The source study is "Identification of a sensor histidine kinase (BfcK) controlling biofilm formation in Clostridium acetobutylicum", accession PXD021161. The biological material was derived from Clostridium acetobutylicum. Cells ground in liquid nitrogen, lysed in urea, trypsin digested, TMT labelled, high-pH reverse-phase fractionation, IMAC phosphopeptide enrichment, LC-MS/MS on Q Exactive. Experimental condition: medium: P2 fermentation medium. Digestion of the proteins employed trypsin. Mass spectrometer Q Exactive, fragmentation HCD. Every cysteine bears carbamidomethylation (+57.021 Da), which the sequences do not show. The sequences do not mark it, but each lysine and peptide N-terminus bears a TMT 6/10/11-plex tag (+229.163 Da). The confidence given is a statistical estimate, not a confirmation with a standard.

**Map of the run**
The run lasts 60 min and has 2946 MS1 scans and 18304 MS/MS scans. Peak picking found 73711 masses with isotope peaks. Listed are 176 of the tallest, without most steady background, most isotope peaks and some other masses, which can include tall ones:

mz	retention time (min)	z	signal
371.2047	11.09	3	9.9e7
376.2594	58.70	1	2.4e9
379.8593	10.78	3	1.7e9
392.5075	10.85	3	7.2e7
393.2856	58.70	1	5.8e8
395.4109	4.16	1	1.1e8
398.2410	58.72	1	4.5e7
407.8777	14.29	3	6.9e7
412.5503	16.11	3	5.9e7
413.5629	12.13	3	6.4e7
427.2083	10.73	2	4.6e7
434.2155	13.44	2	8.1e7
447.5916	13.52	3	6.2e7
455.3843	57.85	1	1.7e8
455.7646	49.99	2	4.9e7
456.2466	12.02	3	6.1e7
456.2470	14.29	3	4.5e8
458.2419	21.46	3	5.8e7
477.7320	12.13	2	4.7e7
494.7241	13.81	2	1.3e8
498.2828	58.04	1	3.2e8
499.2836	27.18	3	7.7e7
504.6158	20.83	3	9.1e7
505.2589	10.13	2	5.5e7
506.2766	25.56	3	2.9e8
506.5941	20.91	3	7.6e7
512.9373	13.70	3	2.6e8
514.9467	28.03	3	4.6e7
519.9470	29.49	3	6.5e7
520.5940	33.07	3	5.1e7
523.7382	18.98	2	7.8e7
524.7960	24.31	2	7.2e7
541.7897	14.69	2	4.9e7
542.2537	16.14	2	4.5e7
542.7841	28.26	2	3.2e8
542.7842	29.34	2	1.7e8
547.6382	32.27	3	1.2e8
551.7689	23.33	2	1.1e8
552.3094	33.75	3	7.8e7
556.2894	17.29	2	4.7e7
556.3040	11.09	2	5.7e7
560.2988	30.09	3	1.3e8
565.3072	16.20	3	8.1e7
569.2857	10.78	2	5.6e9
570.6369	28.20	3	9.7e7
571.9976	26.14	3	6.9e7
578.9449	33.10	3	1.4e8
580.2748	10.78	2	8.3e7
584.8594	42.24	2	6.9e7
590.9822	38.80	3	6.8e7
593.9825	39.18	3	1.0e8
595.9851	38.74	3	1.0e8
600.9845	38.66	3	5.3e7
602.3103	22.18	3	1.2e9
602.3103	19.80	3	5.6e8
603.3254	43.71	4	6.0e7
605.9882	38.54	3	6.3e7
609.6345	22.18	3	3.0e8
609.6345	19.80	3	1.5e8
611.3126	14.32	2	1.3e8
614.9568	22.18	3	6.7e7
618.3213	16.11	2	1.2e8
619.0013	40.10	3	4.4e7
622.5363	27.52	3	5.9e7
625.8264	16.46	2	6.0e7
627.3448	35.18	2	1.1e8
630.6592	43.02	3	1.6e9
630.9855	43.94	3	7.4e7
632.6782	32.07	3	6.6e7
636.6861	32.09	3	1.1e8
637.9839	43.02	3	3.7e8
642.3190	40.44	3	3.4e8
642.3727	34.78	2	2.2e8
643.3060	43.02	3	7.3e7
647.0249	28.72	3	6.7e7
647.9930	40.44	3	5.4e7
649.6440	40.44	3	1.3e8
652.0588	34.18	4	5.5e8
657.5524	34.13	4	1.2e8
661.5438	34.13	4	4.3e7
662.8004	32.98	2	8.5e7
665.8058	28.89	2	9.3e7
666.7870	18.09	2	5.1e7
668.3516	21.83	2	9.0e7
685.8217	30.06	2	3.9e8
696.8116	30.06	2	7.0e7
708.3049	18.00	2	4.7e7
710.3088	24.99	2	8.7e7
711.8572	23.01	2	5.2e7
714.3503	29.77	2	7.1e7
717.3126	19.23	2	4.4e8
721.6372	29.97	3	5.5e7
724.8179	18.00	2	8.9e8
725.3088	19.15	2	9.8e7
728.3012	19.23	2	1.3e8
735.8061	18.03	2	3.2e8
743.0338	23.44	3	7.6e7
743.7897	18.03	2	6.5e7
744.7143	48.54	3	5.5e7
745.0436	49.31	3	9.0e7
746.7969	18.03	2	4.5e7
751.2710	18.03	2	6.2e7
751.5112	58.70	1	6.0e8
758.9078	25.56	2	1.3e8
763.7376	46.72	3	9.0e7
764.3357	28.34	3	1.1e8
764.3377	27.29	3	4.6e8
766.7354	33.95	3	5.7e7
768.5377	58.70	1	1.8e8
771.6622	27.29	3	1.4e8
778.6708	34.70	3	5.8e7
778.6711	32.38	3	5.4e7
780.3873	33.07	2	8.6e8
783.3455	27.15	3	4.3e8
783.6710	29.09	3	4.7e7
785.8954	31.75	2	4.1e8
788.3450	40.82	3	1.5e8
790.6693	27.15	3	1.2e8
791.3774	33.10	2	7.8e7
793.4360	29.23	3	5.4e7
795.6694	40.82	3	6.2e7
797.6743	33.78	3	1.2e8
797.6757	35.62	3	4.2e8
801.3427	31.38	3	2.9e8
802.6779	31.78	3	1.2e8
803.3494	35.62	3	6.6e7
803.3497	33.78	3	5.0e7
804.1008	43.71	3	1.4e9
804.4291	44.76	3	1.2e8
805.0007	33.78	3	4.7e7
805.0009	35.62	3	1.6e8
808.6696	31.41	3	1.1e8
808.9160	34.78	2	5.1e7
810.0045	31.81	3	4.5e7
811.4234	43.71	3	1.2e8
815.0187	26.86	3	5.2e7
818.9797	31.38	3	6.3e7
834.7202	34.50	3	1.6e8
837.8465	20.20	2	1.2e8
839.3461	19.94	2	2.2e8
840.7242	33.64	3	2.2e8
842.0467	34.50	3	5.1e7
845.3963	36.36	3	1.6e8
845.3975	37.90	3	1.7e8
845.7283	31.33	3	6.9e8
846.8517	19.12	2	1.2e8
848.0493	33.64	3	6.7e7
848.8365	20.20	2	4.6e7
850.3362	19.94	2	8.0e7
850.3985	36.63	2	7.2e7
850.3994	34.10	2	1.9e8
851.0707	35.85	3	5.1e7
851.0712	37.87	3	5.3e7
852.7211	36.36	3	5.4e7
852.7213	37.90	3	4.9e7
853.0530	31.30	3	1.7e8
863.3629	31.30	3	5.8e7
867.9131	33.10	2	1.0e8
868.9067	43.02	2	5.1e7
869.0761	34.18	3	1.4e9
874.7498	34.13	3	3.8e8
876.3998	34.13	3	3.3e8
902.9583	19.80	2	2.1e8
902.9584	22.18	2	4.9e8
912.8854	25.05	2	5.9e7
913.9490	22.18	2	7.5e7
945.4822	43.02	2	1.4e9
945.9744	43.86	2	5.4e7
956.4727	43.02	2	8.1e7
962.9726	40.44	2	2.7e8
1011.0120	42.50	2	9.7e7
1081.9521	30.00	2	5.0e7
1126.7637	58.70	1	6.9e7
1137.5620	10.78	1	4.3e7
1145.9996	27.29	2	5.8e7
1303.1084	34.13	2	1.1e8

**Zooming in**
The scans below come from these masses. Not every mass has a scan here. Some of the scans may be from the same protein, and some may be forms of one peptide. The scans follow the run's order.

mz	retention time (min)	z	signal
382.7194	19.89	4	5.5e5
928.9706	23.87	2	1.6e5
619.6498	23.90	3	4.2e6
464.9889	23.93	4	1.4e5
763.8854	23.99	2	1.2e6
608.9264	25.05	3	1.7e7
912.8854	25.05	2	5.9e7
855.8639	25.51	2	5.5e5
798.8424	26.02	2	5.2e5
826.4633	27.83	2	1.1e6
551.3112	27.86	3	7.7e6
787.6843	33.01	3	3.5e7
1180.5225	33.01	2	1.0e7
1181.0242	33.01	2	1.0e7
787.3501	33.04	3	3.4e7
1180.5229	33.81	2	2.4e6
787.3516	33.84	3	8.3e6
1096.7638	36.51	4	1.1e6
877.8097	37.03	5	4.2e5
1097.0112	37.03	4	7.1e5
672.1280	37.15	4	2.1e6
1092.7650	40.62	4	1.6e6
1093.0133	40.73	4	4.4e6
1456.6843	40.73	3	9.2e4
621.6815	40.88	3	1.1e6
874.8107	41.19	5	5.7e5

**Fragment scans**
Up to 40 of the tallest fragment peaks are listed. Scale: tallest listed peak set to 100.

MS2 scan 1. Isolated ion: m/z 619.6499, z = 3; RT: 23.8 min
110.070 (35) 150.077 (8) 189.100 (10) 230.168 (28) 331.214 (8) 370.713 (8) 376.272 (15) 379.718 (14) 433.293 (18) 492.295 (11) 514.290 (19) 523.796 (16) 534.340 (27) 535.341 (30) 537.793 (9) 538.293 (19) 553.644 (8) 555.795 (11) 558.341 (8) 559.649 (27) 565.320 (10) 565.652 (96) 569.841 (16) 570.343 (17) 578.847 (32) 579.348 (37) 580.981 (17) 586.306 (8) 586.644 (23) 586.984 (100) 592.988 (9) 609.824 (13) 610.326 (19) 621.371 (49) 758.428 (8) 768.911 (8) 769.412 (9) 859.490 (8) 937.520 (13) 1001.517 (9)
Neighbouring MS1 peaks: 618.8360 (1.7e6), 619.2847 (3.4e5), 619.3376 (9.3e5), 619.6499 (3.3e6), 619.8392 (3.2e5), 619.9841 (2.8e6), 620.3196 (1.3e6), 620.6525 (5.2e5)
Proposed sequence: TINVGS[Phospho]M[Oxidation]AHSTGK
Estimated probability: 99%
Fragment ions: H immonium = 110.070, whole tag = 230.168, b1 = 331.214, y5-H2O^2+ = 370.713, y1 = 376.272, y5^2+ = 379.718, y2 = 433.293, y3 = 534.340, b3 = 558.341, p-H3PO4^3+ = 586.984, y4 = 621.371, y5 = 758.428, b8-H3PO4 = 1001.517

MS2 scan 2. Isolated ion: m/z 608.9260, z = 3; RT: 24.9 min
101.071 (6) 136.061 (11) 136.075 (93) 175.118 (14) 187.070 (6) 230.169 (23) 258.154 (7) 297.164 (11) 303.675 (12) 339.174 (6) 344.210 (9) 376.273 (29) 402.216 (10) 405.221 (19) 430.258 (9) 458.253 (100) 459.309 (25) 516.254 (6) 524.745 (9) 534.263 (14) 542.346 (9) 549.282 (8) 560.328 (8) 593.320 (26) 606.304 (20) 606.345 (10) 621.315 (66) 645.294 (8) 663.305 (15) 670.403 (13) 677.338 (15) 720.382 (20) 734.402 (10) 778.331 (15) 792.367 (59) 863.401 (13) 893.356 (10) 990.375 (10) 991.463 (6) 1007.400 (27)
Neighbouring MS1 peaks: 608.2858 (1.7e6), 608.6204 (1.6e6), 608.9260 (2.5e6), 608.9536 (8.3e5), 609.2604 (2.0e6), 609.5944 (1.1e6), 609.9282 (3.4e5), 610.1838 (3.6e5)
Proposed sequence: NNYVNDDEEFT[Phospho]R
Estimated probability: 99%
Fragment ions: Y immonium = 136.075, y1 = 175.118, whole tag = 230.169, y2-H3PO4 = 258.154, b1 = 344.210, y3-H3PO4 = 405.221, a2 = 430.258, b2 = 458.253, y4-H3PO4 = 534.263, a3 = 593.320, b3 = 621.315, y5-H3PO4 = 663.305, b4 = 720.382, y6-H3PO4 = 778.331, y7-H3PO4 = 893.356, y8-H3PO4 = 1007.400

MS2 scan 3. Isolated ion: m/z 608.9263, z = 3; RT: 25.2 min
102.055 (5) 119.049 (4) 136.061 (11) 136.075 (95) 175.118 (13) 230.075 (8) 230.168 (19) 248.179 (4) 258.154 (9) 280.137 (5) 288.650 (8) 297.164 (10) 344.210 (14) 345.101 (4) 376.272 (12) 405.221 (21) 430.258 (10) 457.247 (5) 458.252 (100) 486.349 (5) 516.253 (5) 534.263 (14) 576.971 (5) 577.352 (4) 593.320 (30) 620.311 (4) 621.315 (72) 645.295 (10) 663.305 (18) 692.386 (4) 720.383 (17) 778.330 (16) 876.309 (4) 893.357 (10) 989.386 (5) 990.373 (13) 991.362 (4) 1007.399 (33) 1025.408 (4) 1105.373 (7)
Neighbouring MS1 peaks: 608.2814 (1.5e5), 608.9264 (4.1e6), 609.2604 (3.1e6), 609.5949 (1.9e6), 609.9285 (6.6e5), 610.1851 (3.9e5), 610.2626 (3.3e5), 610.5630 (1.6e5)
The same precursor as scan 2 and at about the same time. The peaks in common include scan 2's b1, b2, b3, b4 and y1.
Proposed sequence: NNYVNDDEEFT[Phospho]R
Estimated probability: 99%
Fragment ions: E immonium = 102.055, Y immonium = 136.075, y1 = 175.118, ND internal = 230.075, whole tag = 230.168, y2-H3PO4 = 258.154, b1 = 344.210, NDD internal = 345.101, y3-H3PO4 = 405.221, a2 = 430.258, b2 = 458.252, y4-H3PO4 = 534.263, a3 = 593.320, b3 = 621.315, y5-H3PO4 = 663.305, a4 = 692.386, b4 = 720.383, y6-H3PO4 = 778.330, y6 = 876.309, y7-H3PO4 = 893.357, y8-H3PO4 = 1007.399, y8 = 1105.373

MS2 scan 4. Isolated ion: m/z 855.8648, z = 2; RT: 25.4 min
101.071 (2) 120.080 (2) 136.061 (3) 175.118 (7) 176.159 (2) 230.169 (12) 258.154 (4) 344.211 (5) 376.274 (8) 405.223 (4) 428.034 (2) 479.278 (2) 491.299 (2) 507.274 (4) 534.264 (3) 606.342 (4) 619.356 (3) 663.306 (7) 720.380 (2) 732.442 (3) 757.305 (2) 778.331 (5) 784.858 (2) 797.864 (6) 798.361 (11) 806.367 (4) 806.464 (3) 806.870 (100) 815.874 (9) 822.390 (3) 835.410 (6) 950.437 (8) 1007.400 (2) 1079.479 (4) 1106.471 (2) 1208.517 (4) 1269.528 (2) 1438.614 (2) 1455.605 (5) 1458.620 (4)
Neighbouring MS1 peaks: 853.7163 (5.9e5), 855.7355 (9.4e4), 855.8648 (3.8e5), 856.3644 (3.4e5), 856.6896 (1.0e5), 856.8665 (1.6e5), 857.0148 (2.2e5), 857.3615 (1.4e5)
Relative to scan 2, the neutral mass is about 114.04 Da lighter. Recurring here: scan 2's b1 and y1. Moved by the same mass: that scan's b3 to 507.274 (b2 here), b4 to 606.342 (b3 here).
Proposed sequence: NYVNDDEEFT[Phospho]R
Estimated probability: 99%
Fragment ions: F immonium = 120.080, y1 = 175.118, whole tag = 230.169, y2-H3PO4 = 258.154, b1 = 344.211, y3-H3PO4 = 405.223, a2 = 479.278, b2 = 507.274, y4-H3PO4 = 534.264, b3 = 606.342, y5-H3PO4 = 663.306, b4 = 720.380, y6-H3PO4 = 778.331, p-H3PO4^2+ = 806.870, b5 = 835.410, b6 = 950.437, y8-H3PO4 = 1007.400, b7 = 1079.479, y9-H3PO4 = 1106.471, b8 = 1208.517, y10-H3PO4 = 1269.528, b10-H3PO4 = 1438.614

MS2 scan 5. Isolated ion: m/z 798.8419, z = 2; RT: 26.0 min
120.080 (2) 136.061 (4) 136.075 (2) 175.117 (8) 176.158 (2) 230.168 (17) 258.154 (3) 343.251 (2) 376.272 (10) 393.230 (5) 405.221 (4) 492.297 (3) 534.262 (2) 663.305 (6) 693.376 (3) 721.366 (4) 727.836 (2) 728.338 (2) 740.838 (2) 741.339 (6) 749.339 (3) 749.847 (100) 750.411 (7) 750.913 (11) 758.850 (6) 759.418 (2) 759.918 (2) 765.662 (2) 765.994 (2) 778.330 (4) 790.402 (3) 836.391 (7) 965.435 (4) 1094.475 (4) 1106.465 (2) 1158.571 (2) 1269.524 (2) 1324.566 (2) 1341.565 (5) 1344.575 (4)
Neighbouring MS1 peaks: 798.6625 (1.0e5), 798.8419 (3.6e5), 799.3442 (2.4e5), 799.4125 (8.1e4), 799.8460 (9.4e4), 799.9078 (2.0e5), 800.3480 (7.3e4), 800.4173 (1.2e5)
Compared with scan 4, the neutral mass is about 114.05 Da lighter. Shared peaks include scan 4's y1. Moved by the same mass: that scan's b2 to 393.230 (b1 here), b3 to 492.297 (b2 here), b5 to 721.366 (b4 here), b6 to 836.391 (b5 here), b7 to 965.435 (b6 here).
Proposed sequence: YVNDDEEFT[Phospho]R
Estimated probability: 99%
Fragment ions: F immonium = 120.080, Y immonium = 136.075, y1 = 175.117, whole tag = 230.168, y2-H3PO4 = 258.154, b1 = 393.230, y3-H3PO4 = 405.221, b2 = 492.297, y4-H3PO4 = 534.262, y5-H3PO4 = 663.305, b4 = 721.366, p-H3PO4^2+ = 749.847, y6-H3PO4 = 778.330, b5 = 836.391, b6 = 965.435, b7 = 1094.475, y9-H3PO4 = 1106.465

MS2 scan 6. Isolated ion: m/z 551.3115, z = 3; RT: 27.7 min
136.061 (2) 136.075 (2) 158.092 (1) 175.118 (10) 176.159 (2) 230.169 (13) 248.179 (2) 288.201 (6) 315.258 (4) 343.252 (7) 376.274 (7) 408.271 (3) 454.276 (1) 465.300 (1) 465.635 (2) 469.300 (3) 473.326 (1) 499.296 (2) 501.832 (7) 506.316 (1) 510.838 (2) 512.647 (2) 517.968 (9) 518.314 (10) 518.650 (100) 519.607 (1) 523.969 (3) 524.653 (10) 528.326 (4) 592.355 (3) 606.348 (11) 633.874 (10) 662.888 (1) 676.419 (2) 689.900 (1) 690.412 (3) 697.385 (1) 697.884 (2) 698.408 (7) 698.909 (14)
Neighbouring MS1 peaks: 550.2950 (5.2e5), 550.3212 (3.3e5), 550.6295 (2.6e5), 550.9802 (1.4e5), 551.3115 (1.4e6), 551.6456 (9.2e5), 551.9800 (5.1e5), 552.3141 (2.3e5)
Proposed sequence: LPEKEQT[Phospho]IR
Estimated probability: 99%
Fragment ions: y1-NH3 = 158.092, y1 = 175.118, whole tag = 230.169, y2 = 288.201, a1 = 315.258, b1 = 343.252, y4-H3PO4 = 499.296, p-H3PO4^3+ = 518.650, b5^2+ = 528.326, b6^2+ = 592.355, y8-H3PO4^2+ = 606.348, b7-H3PO4^2+ = 633.874, b8-H3PO4^2+ = 690.412

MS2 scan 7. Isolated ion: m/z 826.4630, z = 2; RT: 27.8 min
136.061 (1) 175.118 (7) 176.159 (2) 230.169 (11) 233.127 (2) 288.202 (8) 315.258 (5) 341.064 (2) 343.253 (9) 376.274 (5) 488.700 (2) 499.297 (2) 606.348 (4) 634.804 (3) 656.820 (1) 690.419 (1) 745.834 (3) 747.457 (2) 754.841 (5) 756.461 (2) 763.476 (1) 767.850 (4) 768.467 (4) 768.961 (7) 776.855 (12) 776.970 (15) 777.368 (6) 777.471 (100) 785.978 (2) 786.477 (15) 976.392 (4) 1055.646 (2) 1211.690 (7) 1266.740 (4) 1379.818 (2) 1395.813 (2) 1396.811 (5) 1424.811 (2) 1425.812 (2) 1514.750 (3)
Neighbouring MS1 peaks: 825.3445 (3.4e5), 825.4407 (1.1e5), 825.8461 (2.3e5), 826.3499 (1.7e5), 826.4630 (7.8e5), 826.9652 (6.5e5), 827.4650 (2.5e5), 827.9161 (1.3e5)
The same neutral mass as scan 6, in a different charge state and at about the same time. Shared peaks include scan 6's b1, y1 and y2.
Proposed sequence: LPEKEQT[Phospho]IR
Estimated probability: 99%
Fragment ions: y1 = 175.118, whole tag = 230.169, y2 = 288.202, a1 = 315.258, b1 = 343.253, y4-H3PO4 = 499.297, y8-H3PO4^2+ = 606.348, b8-H3PO4^2+ = 690.419, p-H3PO4^2+ = 777.471, b5 = 1055.646, y8-H3PO4 = 1211.690, b7-H3PO4 = 1266.740, b8-H3PO4 = 1379.818

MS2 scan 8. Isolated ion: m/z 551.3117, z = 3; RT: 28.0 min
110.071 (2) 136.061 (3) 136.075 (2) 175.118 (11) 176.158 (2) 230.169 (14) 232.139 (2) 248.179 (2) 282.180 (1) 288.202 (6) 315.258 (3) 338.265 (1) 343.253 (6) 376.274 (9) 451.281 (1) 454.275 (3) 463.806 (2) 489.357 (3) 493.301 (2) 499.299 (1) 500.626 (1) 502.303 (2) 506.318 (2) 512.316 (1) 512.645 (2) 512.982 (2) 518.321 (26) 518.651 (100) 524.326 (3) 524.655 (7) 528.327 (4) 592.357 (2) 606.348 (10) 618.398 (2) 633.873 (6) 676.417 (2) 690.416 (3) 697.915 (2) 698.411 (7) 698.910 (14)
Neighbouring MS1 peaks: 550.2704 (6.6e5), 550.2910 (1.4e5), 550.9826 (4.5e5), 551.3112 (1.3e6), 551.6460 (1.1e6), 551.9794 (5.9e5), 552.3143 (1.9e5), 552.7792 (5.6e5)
The same precursor as scan 6 and at about the same time. Recurring here: that scan's b1, b5^2+, b6^2+, y1 and y2.
Proposed sequence: LPEKEQT[Phospho]IR
Estimated probability: 99%
Fragment ions: y1 = 175.118, whole tag = 230.169, y2 = 288.202, a1 = 315.258, b1 = 343.253, b4^2+ = 463.806, y6-H3PO4^2+ = 493.301, y4-H3PO4 = 499.299, p-H3PO4^3+ = 518.651, b5^2+ = 528.327, b6^2+ = 592.357, y8-H3PO4^2+ = 606.348, b7-H3PO4^2+ = 633.873, b8-H3PO4^2+ = 690.416

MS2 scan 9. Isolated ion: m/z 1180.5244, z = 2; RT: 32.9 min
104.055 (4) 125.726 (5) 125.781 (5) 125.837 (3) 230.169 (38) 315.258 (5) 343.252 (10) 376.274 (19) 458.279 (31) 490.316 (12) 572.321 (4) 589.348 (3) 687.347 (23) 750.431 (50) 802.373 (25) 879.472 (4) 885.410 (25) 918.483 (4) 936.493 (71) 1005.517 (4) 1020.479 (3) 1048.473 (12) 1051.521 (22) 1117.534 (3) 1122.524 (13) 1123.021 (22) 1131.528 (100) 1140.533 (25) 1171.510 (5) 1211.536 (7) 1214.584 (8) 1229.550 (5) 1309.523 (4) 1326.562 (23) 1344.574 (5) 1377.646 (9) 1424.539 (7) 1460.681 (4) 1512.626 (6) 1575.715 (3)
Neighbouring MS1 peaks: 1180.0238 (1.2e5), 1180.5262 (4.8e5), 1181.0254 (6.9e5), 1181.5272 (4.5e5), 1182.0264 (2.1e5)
Proposed sequence: LDNDDTYY[Phospho]N[Deamidated]GEPYNK
Estimated probability: 90%
Fragment ions: whole tag = 230.169, a1 = 315.258, b1 = 343.252, y1 = 376.274, b2 = 458.279, y2 = 490.316, b3 = 572.321, b4 = 687.347, y4 = 750.431, b5 = 802.373, y5 = 879.472, b6-H2O = 885.410, y6-H2O = 918.483, y6 = 936.493, b7-H2O = 1048.473, y7 = 1051.521, p-H3PO4^2+ = 1131.528, p-H2O^2+ = 1171.510, b8 = 1309.523, b9 = 1424.539

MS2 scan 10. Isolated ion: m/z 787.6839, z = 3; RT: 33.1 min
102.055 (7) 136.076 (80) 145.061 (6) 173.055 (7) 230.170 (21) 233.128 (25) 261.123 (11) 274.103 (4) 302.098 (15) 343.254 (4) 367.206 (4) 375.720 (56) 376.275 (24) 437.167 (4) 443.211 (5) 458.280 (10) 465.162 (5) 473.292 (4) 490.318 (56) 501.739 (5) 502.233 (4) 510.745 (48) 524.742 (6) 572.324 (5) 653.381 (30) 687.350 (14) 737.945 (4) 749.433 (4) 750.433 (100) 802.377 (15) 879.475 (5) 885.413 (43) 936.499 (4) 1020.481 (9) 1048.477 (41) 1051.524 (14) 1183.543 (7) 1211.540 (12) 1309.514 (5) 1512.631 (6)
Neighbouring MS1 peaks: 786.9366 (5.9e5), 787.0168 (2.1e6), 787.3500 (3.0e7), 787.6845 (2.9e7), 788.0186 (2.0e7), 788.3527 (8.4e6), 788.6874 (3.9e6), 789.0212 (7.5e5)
Proposed sequence: LDNDDT[Phospho]YYN[Deamidated]GEPYNK as its M+1 isotope
Estimated probability: 90%
Fragment ions: E immonium = 102.055, Y immonium = 136.076, N[Deamidated]G-CO internal = 145.061, N[Deamidated]G internal = 173.055, whole tag = 230.170, PY-CO internal = 233.128, PY internal = 261.123, N[Deamidated]GE internal = 302.098, b1 = 343.254, y4-NH3^2+ = 367.206, y4^2+ = 375.720, y1 = 376.275, b2 = 458.280, YN[Deamidated]GE internal = 465.162, y2-NH3 = 473.292, y2 = 490.318, b3 = 572.324, y3 = 653.381, b4 = 687.350, y4 = 750.433, b5 = 802.377, y5 = 879.475, b6-H3PO4 = 885.413, y6 = 936.499, b7-H3PO4 = 1048.477, y7 = 1051.524, b8-H3PO4 = 1211.540, b8 = 1309.514, b11-H3PO4 = 1512.631

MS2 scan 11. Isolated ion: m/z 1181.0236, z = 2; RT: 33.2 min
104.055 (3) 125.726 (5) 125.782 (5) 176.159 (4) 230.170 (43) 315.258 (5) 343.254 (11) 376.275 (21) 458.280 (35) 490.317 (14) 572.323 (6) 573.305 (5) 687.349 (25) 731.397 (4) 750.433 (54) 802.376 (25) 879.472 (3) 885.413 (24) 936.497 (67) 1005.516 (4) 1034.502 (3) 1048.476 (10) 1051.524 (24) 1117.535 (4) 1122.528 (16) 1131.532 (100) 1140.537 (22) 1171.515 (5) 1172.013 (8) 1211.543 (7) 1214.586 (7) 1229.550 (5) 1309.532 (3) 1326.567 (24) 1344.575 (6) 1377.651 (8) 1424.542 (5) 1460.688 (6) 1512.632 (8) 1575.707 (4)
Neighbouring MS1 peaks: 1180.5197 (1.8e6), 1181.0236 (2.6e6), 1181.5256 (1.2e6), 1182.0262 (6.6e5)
Proposed sequence: LDNDDTYY[Phospho]N[Deamidated]GEPYNK as its M+1 isotope
Estimated probability: 90%
Fragment ions: whole tag = 230.170, a1 = 315.258, b1 = 343.254, y1 = 376.275, b2 = 458.280, y2 = 490.317, b3 = 572.323, b4 = 687.349, y4 = 750.433, b5 = 802.376, y5 = 879.472, b6-H2O = 885.413, y6 = 936.497, y7-NH3 = 1034.502, b7-H2O = 1048.476, y7 = 1051.524, p-H3PO4^2+ = 1131.532, p-H2O^2+ = 1171.515, p-NH3^2+ = 1172.013, b9 = 1424.542

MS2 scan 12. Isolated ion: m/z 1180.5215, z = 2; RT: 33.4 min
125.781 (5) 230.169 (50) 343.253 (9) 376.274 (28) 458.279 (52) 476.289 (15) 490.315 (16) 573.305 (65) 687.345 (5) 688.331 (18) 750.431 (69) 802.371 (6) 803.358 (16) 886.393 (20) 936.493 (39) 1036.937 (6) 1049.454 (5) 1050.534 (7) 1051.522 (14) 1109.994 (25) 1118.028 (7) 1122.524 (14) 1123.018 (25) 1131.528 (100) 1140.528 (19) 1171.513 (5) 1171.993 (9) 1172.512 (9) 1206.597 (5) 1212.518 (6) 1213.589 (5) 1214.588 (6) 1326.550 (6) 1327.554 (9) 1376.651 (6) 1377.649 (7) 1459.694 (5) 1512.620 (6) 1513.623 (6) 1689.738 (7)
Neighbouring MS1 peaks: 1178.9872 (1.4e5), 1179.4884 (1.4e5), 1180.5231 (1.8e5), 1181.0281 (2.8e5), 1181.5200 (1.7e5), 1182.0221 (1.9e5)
Same precursor as scan 9. A modification may sit on another residue here, which would move the fragments between the two sites. The peaks in common include scan 9's b1, b2, y1, y2, y4 and y6.
Proposed sequence: LDN[Deamidated]DDT[Phospho]YYNGEPYNK
Estimated probability: 90%
Fragment ions: whole tag = 230.169, b1 = 343.253, y1 = 376.274, b2 = 458.279, y2 = 490.315, b3 = 573.305, b4 = 688.331, y4 = 750.431, b5 = 803.358, b6-H3PO4 = 886.393, y6 = 936.493, b7-H3PO4 = 1049.454, y7 = 1050.534, p-H3PO4^2+ = 1131.528, p-H2O^2+ = 1171.513, p-NH3^2+ = 1171.993, b8-H3PO4 = 1212.518, y8 = 1213.589, y8 isotope = 1214.588, b9-H3PO4 = 1326.550, b9-H3PO4 isotope = 1327.554, y9 = 1376.651, y9 isotope = 1377.649, y10-H3PO4 = 1459.694, b11-H3PO4 = 1512.620, b11-H3PO4 isotope = 1513.623, y12-H3PO4 = 1689.738

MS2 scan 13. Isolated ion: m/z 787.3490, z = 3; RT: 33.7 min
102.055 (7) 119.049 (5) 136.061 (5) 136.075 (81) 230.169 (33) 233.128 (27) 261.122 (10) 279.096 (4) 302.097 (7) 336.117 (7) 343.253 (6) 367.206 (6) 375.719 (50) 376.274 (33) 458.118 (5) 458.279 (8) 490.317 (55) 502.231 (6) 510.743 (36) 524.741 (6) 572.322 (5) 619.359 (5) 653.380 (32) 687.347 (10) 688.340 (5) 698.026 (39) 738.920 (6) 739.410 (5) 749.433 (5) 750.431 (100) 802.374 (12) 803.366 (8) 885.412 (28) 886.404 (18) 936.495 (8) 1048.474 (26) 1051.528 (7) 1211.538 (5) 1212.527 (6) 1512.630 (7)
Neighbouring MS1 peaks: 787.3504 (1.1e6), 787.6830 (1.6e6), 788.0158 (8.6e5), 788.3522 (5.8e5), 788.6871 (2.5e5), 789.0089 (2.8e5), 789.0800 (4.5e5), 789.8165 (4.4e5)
Same neutral mass as scan 12, in a different charge state and at about the same time. A modification may sit on another residue here, which would move the fragments between the two sites. The peaks in common include that scan's b1, b2, y1, y2, y4 and y6.
Proposed sequence: LDNDDT[Phospho]YYN[Deamidated]GEPYNK
Estimated probability: 90%
Fragment ions: E immonium = 102.055, Y immonium = 136.075, whole tag = 230.169, PY-CO internal = 233.128, PY internal = 261.122, YN[Deamidated] internal = 279.096, N[Deamidated]GE internal = 302.097, YN[Deamidated]G internal = 336.117, b1 = 343.253, y4-NH3^2+ = 367.206, y4^2+ = 375.719, y1 = 376.274, b2 = 458.279, y2 = 490.317, b3 = 572.322, y3 = 653.380, b4 = 687.347, y4 = 750.431, b5 = 802.374, b6-H3PO4 = 885.412, y6 = 936.495, b7-H3PO4 = 1048.474, y7 = 1051.528, b8-H3PO4 = 1211.538, b11-H3PO4 = 1512.630

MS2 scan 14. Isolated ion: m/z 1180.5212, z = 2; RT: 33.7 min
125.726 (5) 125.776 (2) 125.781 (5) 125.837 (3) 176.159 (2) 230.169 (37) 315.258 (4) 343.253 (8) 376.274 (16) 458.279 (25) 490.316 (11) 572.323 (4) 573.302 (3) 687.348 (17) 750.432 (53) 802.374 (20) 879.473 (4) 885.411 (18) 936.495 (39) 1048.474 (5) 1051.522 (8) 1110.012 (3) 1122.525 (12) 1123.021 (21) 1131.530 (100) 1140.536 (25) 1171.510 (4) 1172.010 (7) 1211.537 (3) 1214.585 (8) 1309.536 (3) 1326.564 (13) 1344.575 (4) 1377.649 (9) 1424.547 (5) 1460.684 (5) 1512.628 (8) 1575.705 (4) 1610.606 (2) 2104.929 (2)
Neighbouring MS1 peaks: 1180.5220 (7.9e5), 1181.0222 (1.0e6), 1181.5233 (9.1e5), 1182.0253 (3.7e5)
The same precursor as scan 12 and at about the same time. A modification may sit on another residue here, which would move the fragments between the two sites. Shared peaks include scan 12's b1, b2, y1, y2, y4 and y6.
Proposed sequence: LDNDDT[Phospho]YYN[Deamidated]GEPYNK
Estimated probability: 90%
Fragment ions: whole tag = 230.169, a1 = 315.258, b1 = 343.253, y1 = 376.274, b2 = 458.279, y2 = 490.316, b3 = 572.323, b4 = 687.348, y4 = 750.432, b5 = 802.374, y5 = 879.473, b6-H3PO4 = 885.411, y6 = 936.495, b7-H3PO4 = 1048.474, y7 = 1051.522, p-H3PO4^2+ = 1131.530, p-H2O^2+ = 1171.510, p-NH3^2+ = 1172.010, b8-H3PO4 = 1211.537, y8 = 1214.585, b9-H3PO4 = 1326.564, y9 = 1377.649, b9 = 1424.547, y10-H3PO4 = 1460.684, b11-H3PO4 = 1512.628, y11-H3PO4 = 1575.705, b11 = 1610.606

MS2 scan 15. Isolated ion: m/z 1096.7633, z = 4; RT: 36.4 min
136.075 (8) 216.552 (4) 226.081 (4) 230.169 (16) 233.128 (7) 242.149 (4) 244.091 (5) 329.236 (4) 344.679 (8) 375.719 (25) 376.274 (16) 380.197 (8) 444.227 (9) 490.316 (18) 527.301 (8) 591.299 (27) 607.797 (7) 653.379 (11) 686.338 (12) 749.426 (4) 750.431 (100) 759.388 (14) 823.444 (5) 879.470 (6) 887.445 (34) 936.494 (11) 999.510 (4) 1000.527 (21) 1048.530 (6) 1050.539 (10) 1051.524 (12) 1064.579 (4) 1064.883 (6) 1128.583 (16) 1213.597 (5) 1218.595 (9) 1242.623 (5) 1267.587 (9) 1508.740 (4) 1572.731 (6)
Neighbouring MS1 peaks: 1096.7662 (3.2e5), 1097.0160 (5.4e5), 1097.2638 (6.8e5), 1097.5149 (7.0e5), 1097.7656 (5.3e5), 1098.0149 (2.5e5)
Compared with scan 9, the neutral mass is about 2023.99 Da heavier. Shared peaks include scan 9's y1, y2, y4, y5 and y6.
Proposed sequence: VM[Oxidation]DPAQIQNESNPNNKLDNDDT[Phospho]YYNGEPYNK
Estimated probability: 50%
Competing matches: VM[Oxidation]DPAQIQNESNPNNKLDNDDTY[Phospho]YNGEPYNK, 25%; VM[Oxidation]DPAQIQNES[Phospho]NPNNKLDNDDTYYNGEPYNK, 20%
Fragment ions (best match): Y immonium = 136.075, NE-H2O internal = 226.081, whole tag = 230.169, QI internal = 242.149, NE internal = 244.091, b1 = 329.236, y4^2+ = 375.719, y1 = 376.274, y2 = 490.316, b3-CH4SO = 527.301, b3 = 591.299, y3 = 653.379, y4 = 750.431, b5 = 759.388, b6-CH4SO = 823.444, y5 = 879.470, b6 = 887.445, y6 = 936.494, b7 = 1000.527, y7 = 1050.539, b8 = 1128.583, y8 = 1213.597, b9 = 1242.623, b12-CH4SO = 1508.740, b12 = 1572.731

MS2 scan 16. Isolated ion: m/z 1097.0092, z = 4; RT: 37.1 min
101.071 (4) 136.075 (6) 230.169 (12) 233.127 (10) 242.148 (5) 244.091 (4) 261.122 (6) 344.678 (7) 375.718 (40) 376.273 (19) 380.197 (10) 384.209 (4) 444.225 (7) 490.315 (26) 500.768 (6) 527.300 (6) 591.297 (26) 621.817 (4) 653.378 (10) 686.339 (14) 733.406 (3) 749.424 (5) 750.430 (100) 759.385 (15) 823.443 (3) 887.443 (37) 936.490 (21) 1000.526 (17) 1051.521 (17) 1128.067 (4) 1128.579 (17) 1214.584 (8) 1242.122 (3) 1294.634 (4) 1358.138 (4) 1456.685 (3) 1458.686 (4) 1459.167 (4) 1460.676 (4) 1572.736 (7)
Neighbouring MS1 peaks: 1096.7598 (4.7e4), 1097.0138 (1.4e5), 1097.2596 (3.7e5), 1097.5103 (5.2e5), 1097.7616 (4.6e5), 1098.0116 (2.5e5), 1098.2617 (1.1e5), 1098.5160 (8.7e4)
Relative to scan 9, this peptide measures about 2024.97 Da heavier. Recurring here: that scan's y1, y2, y4, y6 and y7.
Proposed sequence: VM[Oxidation]DPAQIQNESNPNNKLDNDDT[Phospho]YYN[Deamidated]GEPYNK
Estimated probability: 90%
Fragment ions: Q immonium = 101.071, Y immonium = 136.075, whole tag = 230.169, PY-CO internal = 233.127, QI internal = 242.148, NE internal = 244.091, PY internal = 261.122, y4^2+ = 375.718, y1 = 376.273, y2 = 490.315, b3-CH4SO = 527.300, b3 = 591.297, y3 = 653.378, y4-NH3 = 733.406, y4 = 750.430, b5 = 759.385, b6-CH4SO = 823.443, b6 = 887.443, y6 = 936.490, b7 = 1000.526, y7 = 1051.521, b16^2+ = 1128.067, b8 = 1128.579, y8 = 1214.584, b18^2+ = 1242.122, y19-H3PO4^2+ = 1358.138, b11 = 1458.686, y10-H3PO4 = 1460.676, b12 = 1572.736

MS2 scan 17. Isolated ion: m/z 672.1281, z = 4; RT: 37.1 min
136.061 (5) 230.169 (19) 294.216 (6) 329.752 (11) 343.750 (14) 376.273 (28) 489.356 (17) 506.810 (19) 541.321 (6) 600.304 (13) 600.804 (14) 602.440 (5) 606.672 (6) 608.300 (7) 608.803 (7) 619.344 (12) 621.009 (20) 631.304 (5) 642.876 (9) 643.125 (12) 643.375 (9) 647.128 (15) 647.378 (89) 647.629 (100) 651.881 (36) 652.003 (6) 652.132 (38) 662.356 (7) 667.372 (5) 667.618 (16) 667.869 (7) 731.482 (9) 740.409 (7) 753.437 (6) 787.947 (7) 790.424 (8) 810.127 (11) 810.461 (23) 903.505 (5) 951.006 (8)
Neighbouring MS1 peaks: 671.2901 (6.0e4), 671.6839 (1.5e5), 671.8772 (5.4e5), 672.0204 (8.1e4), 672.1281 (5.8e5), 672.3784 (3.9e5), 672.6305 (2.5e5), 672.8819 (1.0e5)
Proposed sequence: KVPNDS[Phospho]KGNMDEIIK as its M+1 isotope
Estimated probability: 99%
Fragment ions: whole tag = 230.169, b1^2+ = 294.216, b2^2+ = 343.750, y1 = 376.273, y2 = 489.356, b5^2+ = 506.810, b6-H3PO4^2+ = 541.321, y3 = 602.440, p-H3PO4^4+ = 647.378, p-H3PO4^4+ isotope = 647.629, b11^3+ = 652.003, p-H2O^4+ = 667.372, p-NH3^4+ = 667.618, p-NH3^4+ isotope = 667.869, y4 = 731.482, y9^2+ = 753.437, y10-H3PO4^2+ = 787.947, y13-H3PO4^2+ = 951.006

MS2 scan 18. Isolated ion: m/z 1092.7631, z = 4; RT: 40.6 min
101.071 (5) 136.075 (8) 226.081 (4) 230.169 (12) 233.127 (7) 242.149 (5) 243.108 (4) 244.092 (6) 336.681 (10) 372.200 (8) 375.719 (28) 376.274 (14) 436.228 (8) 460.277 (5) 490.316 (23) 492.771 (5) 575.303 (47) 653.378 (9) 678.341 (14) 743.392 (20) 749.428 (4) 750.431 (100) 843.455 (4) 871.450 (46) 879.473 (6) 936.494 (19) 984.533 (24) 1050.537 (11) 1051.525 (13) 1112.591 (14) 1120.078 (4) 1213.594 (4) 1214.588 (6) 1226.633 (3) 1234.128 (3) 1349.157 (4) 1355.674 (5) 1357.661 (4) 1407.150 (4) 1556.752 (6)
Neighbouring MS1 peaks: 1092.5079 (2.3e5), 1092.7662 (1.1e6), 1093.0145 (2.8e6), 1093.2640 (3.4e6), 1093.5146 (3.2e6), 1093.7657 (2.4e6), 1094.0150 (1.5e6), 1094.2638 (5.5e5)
Compared with scan 16, this peptide measures about 16.98 Da lighter. The peaks in common include that scan's y1, y2, y3, y4, y4^2+ and y6.
Proposed sequence: VMDPAQIQNESNPNNKLDNDDT[Phospho]YYNGEPYNK
Estimated probability: 55%
Competing matches: VMDPAQIQNESNPNNKLDNDDTY[Phospho]YNGEPYNK, 40%
Fragment ions (best match): Q immonium = 101.071, Y immonium = 136.075, NE-H2O internal = 226.081, whole tag = 230.169, QI internal = 242.149, QN internal = 243.108, NE internal = 244.092, y4^2+ = 375.719, y1 = 376.274, b2 = 460.277, y2 = 490.316, b3 = 575.303, y3 = 653.378, b5 = 743.392, y4 = 750.431, a6 = 843.455, b6 = 871.450, y5 = 879.473, y6 = 936.494, b7 = 984.533, y7 = 1050.537, b8 = 1112.591, b16^2+ = 1120.078, y8 = 1213.594, b9 = 1226.633, b18^2+ = 1234.128, b10 = 1355.674, y19-H3PO4^2+ = 1357.661, b12 = 1556.752

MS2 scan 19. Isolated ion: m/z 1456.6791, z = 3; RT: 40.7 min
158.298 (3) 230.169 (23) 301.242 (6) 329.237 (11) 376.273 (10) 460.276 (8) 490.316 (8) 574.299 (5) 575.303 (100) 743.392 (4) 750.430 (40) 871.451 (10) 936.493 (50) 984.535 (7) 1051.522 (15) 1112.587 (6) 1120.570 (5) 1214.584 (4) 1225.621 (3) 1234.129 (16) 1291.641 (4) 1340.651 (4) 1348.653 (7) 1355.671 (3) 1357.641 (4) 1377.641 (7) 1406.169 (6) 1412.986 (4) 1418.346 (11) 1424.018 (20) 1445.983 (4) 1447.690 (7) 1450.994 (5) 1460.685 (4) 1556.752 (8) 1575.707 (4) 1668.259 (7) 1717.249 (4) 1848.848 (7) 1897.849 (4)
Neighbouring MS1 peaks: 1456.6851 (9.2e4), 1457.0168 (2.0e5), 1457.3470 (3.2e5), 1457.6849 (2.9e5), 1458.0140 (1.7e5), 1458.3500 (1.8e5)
Compared with scan 16, this peptide measures about 16.99 Da lighter. Shared peaks include scan 16's y1, y2, y4 and y6.
Proposed sequence: VMDPAQIQNESNPNNKLDNDDT[Phospho]YYNGEPYNK
Estimated probability: 80%
Competing matches: VMDPAQIQNESNPNNKLDNDDTY[Phospho]YNGEPYNK, 10%; VMDPAQIQNESNPNNKLDNDDTYY[Phospho]NGEPYNK, 10%
Fragment ions (best match): whole tag = 230.169, a1 = 301.242, b1 = 329.237, y1 = 376.273, b2 = 460.276, y2 = 490.316, b3 = 575.303, b5 = 743.392, y4 = 750.430, b6 = 871.451, y6 = 936.493, b7 = 984.535, b8 = 1112.587, b18-NH3^2+ = 1225.621, b18^2+ = 1234.129, b20^2+ = 1348.653, b10 = 1355.671, y19-H3PO4^2+ = 1357.641, b21^2+ = 1406.169, p-H3PO4^3+ = 1424.018, b22-H3PO4^2+ = 1447.690, p-NH3^3+ = 1450.994, b12 = 1556.752, y27^2+ = 1848.848

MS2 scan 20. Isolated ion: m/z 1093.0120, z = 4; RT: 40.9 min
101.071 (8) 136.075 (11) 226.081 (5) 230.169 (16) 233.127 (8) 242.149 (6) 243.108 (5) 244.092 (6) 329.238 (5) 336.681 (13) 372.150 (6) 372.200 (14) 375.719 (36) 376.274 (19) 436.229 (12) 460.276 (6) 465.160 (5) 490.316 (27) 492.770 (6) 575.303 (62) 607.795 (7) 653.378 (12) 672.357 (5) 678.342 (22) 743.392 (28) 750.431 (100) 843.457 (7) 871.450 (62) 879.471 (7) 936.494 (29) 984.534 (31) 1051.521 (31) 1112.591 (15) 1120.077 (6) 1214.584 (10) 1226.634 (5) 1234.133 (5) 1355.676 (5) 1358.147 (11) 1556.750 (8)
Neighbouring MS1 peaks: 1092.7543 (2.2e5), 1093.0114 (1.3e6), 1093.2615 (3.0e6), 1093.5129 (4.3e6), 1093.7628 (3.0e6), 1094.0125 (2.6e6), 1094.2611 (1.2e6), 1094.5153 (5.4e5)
Relative to scan 16, this peptide measures about 15.99 Da lighter. Recurring here: scan 16's y1, y2, y3, y4, y4^2+, y6, y7 and y8. Shifted by that mass: that scan's b3 to 575.303, b5 to 743.392, b6 to 871.450, b7 to 984.534, b8 to 1112.591.
Proposed sequence: VMDPAQIQNESNPNNKLDNDDT[Phospho]YYN[Deamidated]GEPYNK
Estimated probability: 90%
Fragment ions: Q immonium = 101.071, Y immonium = 136.075, NE-H2O internal = 226.081, whole tag = 230.169, QI internal = 242.149, QN internal = 243.108, NE internal = 244.092, b1 = 329.238, QNE internal = 372.150, y4^2+ = 375.719, y1 = 376.274, b2 = 460.276, YN[Deamidated]GE internal = 465.160, y2 = 490.316, b3 = 575.303, y8^2+ = 607.795, y3 = 653.378, b4 = 672.357, b5 = 743.392, y4 = 750.431, a6 = 843.457, b6 = 871.450, y5 = 879.471, y6 = 936.494, b7 = 984.534, y7 = 1051.521, b8 = 1112.591, b16^2+ = 1120.077, y8 = 1214.584, b9 = 1226.634, b18^2+ = 1234.133, b10 = 1355.676, y19-H3PO4^2+ = 1358.147, b12 = 1556.750

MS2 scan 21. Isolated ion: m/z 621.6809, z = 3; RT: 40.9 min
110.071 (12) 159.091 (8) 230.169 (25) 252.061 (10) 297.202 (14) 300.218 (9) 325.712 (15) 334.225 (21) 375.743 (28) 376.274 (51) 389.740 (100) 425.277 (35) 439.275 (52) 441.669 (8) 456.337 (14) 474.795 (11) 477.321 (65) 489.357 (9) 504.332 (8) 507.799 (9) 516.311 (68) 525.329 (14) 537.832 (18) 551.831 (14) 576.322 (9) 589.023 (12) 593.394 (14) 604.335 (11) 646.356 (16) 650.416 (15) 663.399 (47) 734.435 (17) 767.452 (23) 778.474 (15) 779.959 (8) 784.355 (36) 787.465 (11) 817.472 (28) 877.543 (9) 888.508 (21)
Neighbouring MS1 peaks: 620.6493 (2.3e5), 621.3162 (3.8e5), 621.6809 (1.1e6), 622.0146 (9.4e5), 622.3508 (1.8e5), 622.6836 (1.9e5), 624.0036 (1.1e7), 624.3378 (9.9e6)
Proposed sequence: LLHGQVAT[Phospho]AWTK
Estimated probability: 99%
Fragment ions: H immonium = 110.071, W immonium = 159.091, whole tag = 230.169, b3^2+ = 297.202, b4^2+ = 325.712, y1 = 376.274, b5^2+ = 389.740, b6^2+ = 439.275, b2 = 456.337, b7^2+ = 474.795, y2 = 477.321, b8-H3PO4^2+ = 516.311, b9-H3PO4^2+ = 551.831, p-H3PO4^3+ = 589.023, b3 = 593.394, b4 = 650.416, y3 = 663.399, y4 = 734.435, b5 = 778.474, y5-H3PO4 = 817.472, b6 = 877.543, y6-H3PO4 = 888.508

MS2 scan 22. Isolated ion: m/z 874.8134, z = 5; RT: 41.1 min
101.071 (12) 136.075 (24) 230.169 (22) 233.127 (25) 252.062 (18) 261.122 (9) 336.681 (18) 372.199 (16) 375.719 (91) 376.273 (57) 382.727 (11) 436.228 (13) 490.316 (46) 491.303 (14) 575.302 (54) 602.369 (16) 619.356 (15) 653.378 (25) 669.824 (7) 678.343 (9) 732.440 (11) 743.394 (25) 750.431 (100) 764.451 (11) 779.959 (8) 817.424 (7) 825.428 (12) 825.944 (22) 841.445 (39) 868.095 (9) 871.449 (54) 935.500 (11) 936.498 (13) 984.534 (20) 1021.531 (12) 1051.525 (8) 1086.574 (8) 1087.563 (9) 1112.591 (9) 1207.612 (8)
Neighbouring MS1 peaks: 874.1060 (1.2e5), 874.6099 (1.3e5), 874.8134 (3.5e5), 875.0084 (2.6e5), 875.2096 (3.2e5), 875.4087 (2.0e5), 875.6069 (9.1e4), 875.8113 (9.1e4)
Proposed sequence: VMDPAQIQNES[Phospho]NPNNKLDNDDTYYN[Deamidated]GEPYNK as its M+1 isotope
Estimated probability: 45%
Competing matches: VMDPAQIQNESNPNNKLDNDDTY[Phospho]YNGEPYNK as its M+2 isotope, 10%; VMDPAQIQNESNPNNKLDNDDT[Phospho]YYNGEPYNK as its M+2 isotope, 10%; VMDPAQIQNESNPNNKLDNDDTYY[Phospho]NGEPYNK as its M+2 isotope, 10%
Fragment ions (best match): Q immonium = 101.071, Y immonium = 136.075, whole tag = 230.169, PY-CO internal = 233.127, PY internal = 261.122, y4^2+ = 375.719, y1 = 376.273, y2 = 490.316, b3 = 575.302, y3 = 653.378, b5 = 743.394, y4 = 750.431, b6 = 871.449, y6 = 936.498, b7 = 984.534, y7 = 1051.525, b8 = 1112.591

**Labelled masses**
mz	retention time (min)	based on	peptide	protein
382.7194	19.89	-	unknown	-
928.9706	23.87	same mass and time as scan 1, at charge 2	TINVGS[Phospho]M[Oxidation]AHSTGK	ptna
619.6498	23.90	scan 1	TINVGS[Phospho]M[Oxidation]AHSTGK	ptna
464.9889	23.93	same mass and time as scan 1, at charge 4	TINVGS[Phospho]M[Oxidation]AHSTGK	ptna
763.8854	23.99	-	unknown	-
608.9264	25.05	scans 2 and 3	NNYVNDDEEFT[Phospho]R	CA_C1728
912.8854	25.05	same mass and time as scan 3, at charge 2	NNYVNDDEEFT[Phospho]R	CA_C1728
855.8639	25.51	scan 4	NYVNDDEEFT[Phospho]R	CA_C1728
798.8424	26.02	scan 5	YVNDDEEFT[Phospho]R	CA_C1728
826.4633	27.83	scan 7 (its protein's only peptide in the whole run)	LPEKEQT[Phospho]IR	Multimeric flavodoxin WrbA family protein (Q97DX9) (rests on one peptide)
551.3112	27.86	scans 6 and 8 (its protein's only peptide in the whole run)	LPEKEQT[Phospho]IR	Multimeric flavodoxin WrbA family protein (Q97DX9) (rests on one peptide)
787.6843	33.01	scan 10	LDNDDT[Phospho]YYN[Deamidated]GEPYNK as its M+1 isotope	CA_C1728
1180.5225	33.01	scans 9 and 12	LDN[Deamidated]DDT[Phospho]YYNGEPYNK	CA_C1728
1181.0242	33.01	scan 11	LDNDDTYY[Phospho]N[Deamidated]GEPYNK as its M+1 isotope	CA_C1728
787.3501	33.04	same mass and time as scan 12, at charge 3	LDN[Deamidated]DDT[Phospho]YYNGEPYNK	CA_C1728
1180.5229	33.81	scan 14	LDNDDT[Phospho]YYN[Deamidated]GEPYNK	CA_C1728
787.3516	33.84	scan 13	LDNDDT[Phospho]YYN[Deamidated]GEPYNK	CA_C1728
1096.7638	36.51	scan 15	VM[Oxidation]DPAQIQNESNPNNKLDNDDT[Phospho]YYNGEPYNK (site uncertain)	CA_C1728
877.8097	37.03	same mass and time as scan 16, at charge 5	VM[Oxidation]DPAQIQNESNPNNKLDNDDT[Phospho]YYN[Deamidated]GEPYNK	CA_C1728
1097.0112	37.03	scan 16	VM[Oxidation]DPAQIQNESNPNNKLDNDDT[Phospho]YYN[Deamidated]GEPYNK	CA_C1728
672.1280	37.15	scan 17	KVPNDS[Phospho]KGNMDEIIK as its M+1 isotope	ptna
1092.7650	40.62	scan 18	VMDPAQIQNESNPNNKLDNDDT[Phospho]YYNGEPYNK (site uncertain)	CA_C1728
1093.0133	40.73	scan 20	VMDPAQIQNESNPNNKLDNDDT[Phospho]YYN[Deamidated]GEPYNK	CA_C1728
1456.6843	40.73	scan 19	VMDPAQIQNESNPNNKLDNDDT[Phospho]YYNGEPYNK (site uncertain)	CA_C1728
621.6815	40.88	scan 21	LLHGQVAT[Phospho]AWTK	ptna
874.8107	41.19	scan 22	VMDPAQIQNES[Phospho]NPNNKLDNDDTYYN[Deamidated]GEPYNK as its M+1 isotope (only a guess)	CA_C1728, if the peptide is right

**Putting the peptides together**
- Scans 1, 17 and 21: 3 peptides of PTS system mannose-specific EIIAB component (ptna, Q97TN2). These scans cover residues 168-179, 258-270 and 301-315 of its 325 residues.
- Scans 2, 3, 4, 5, 9, 10, 11, 12, 13, 14, 15, 16, 18, 19 and 20: 5 peptides of Probable serine/threonine-protein kinase CA_C1728 (CA_C1728, Q97IC2). These scans cover residues 271-313 of its 657 residues. Scan 22 may belong here too.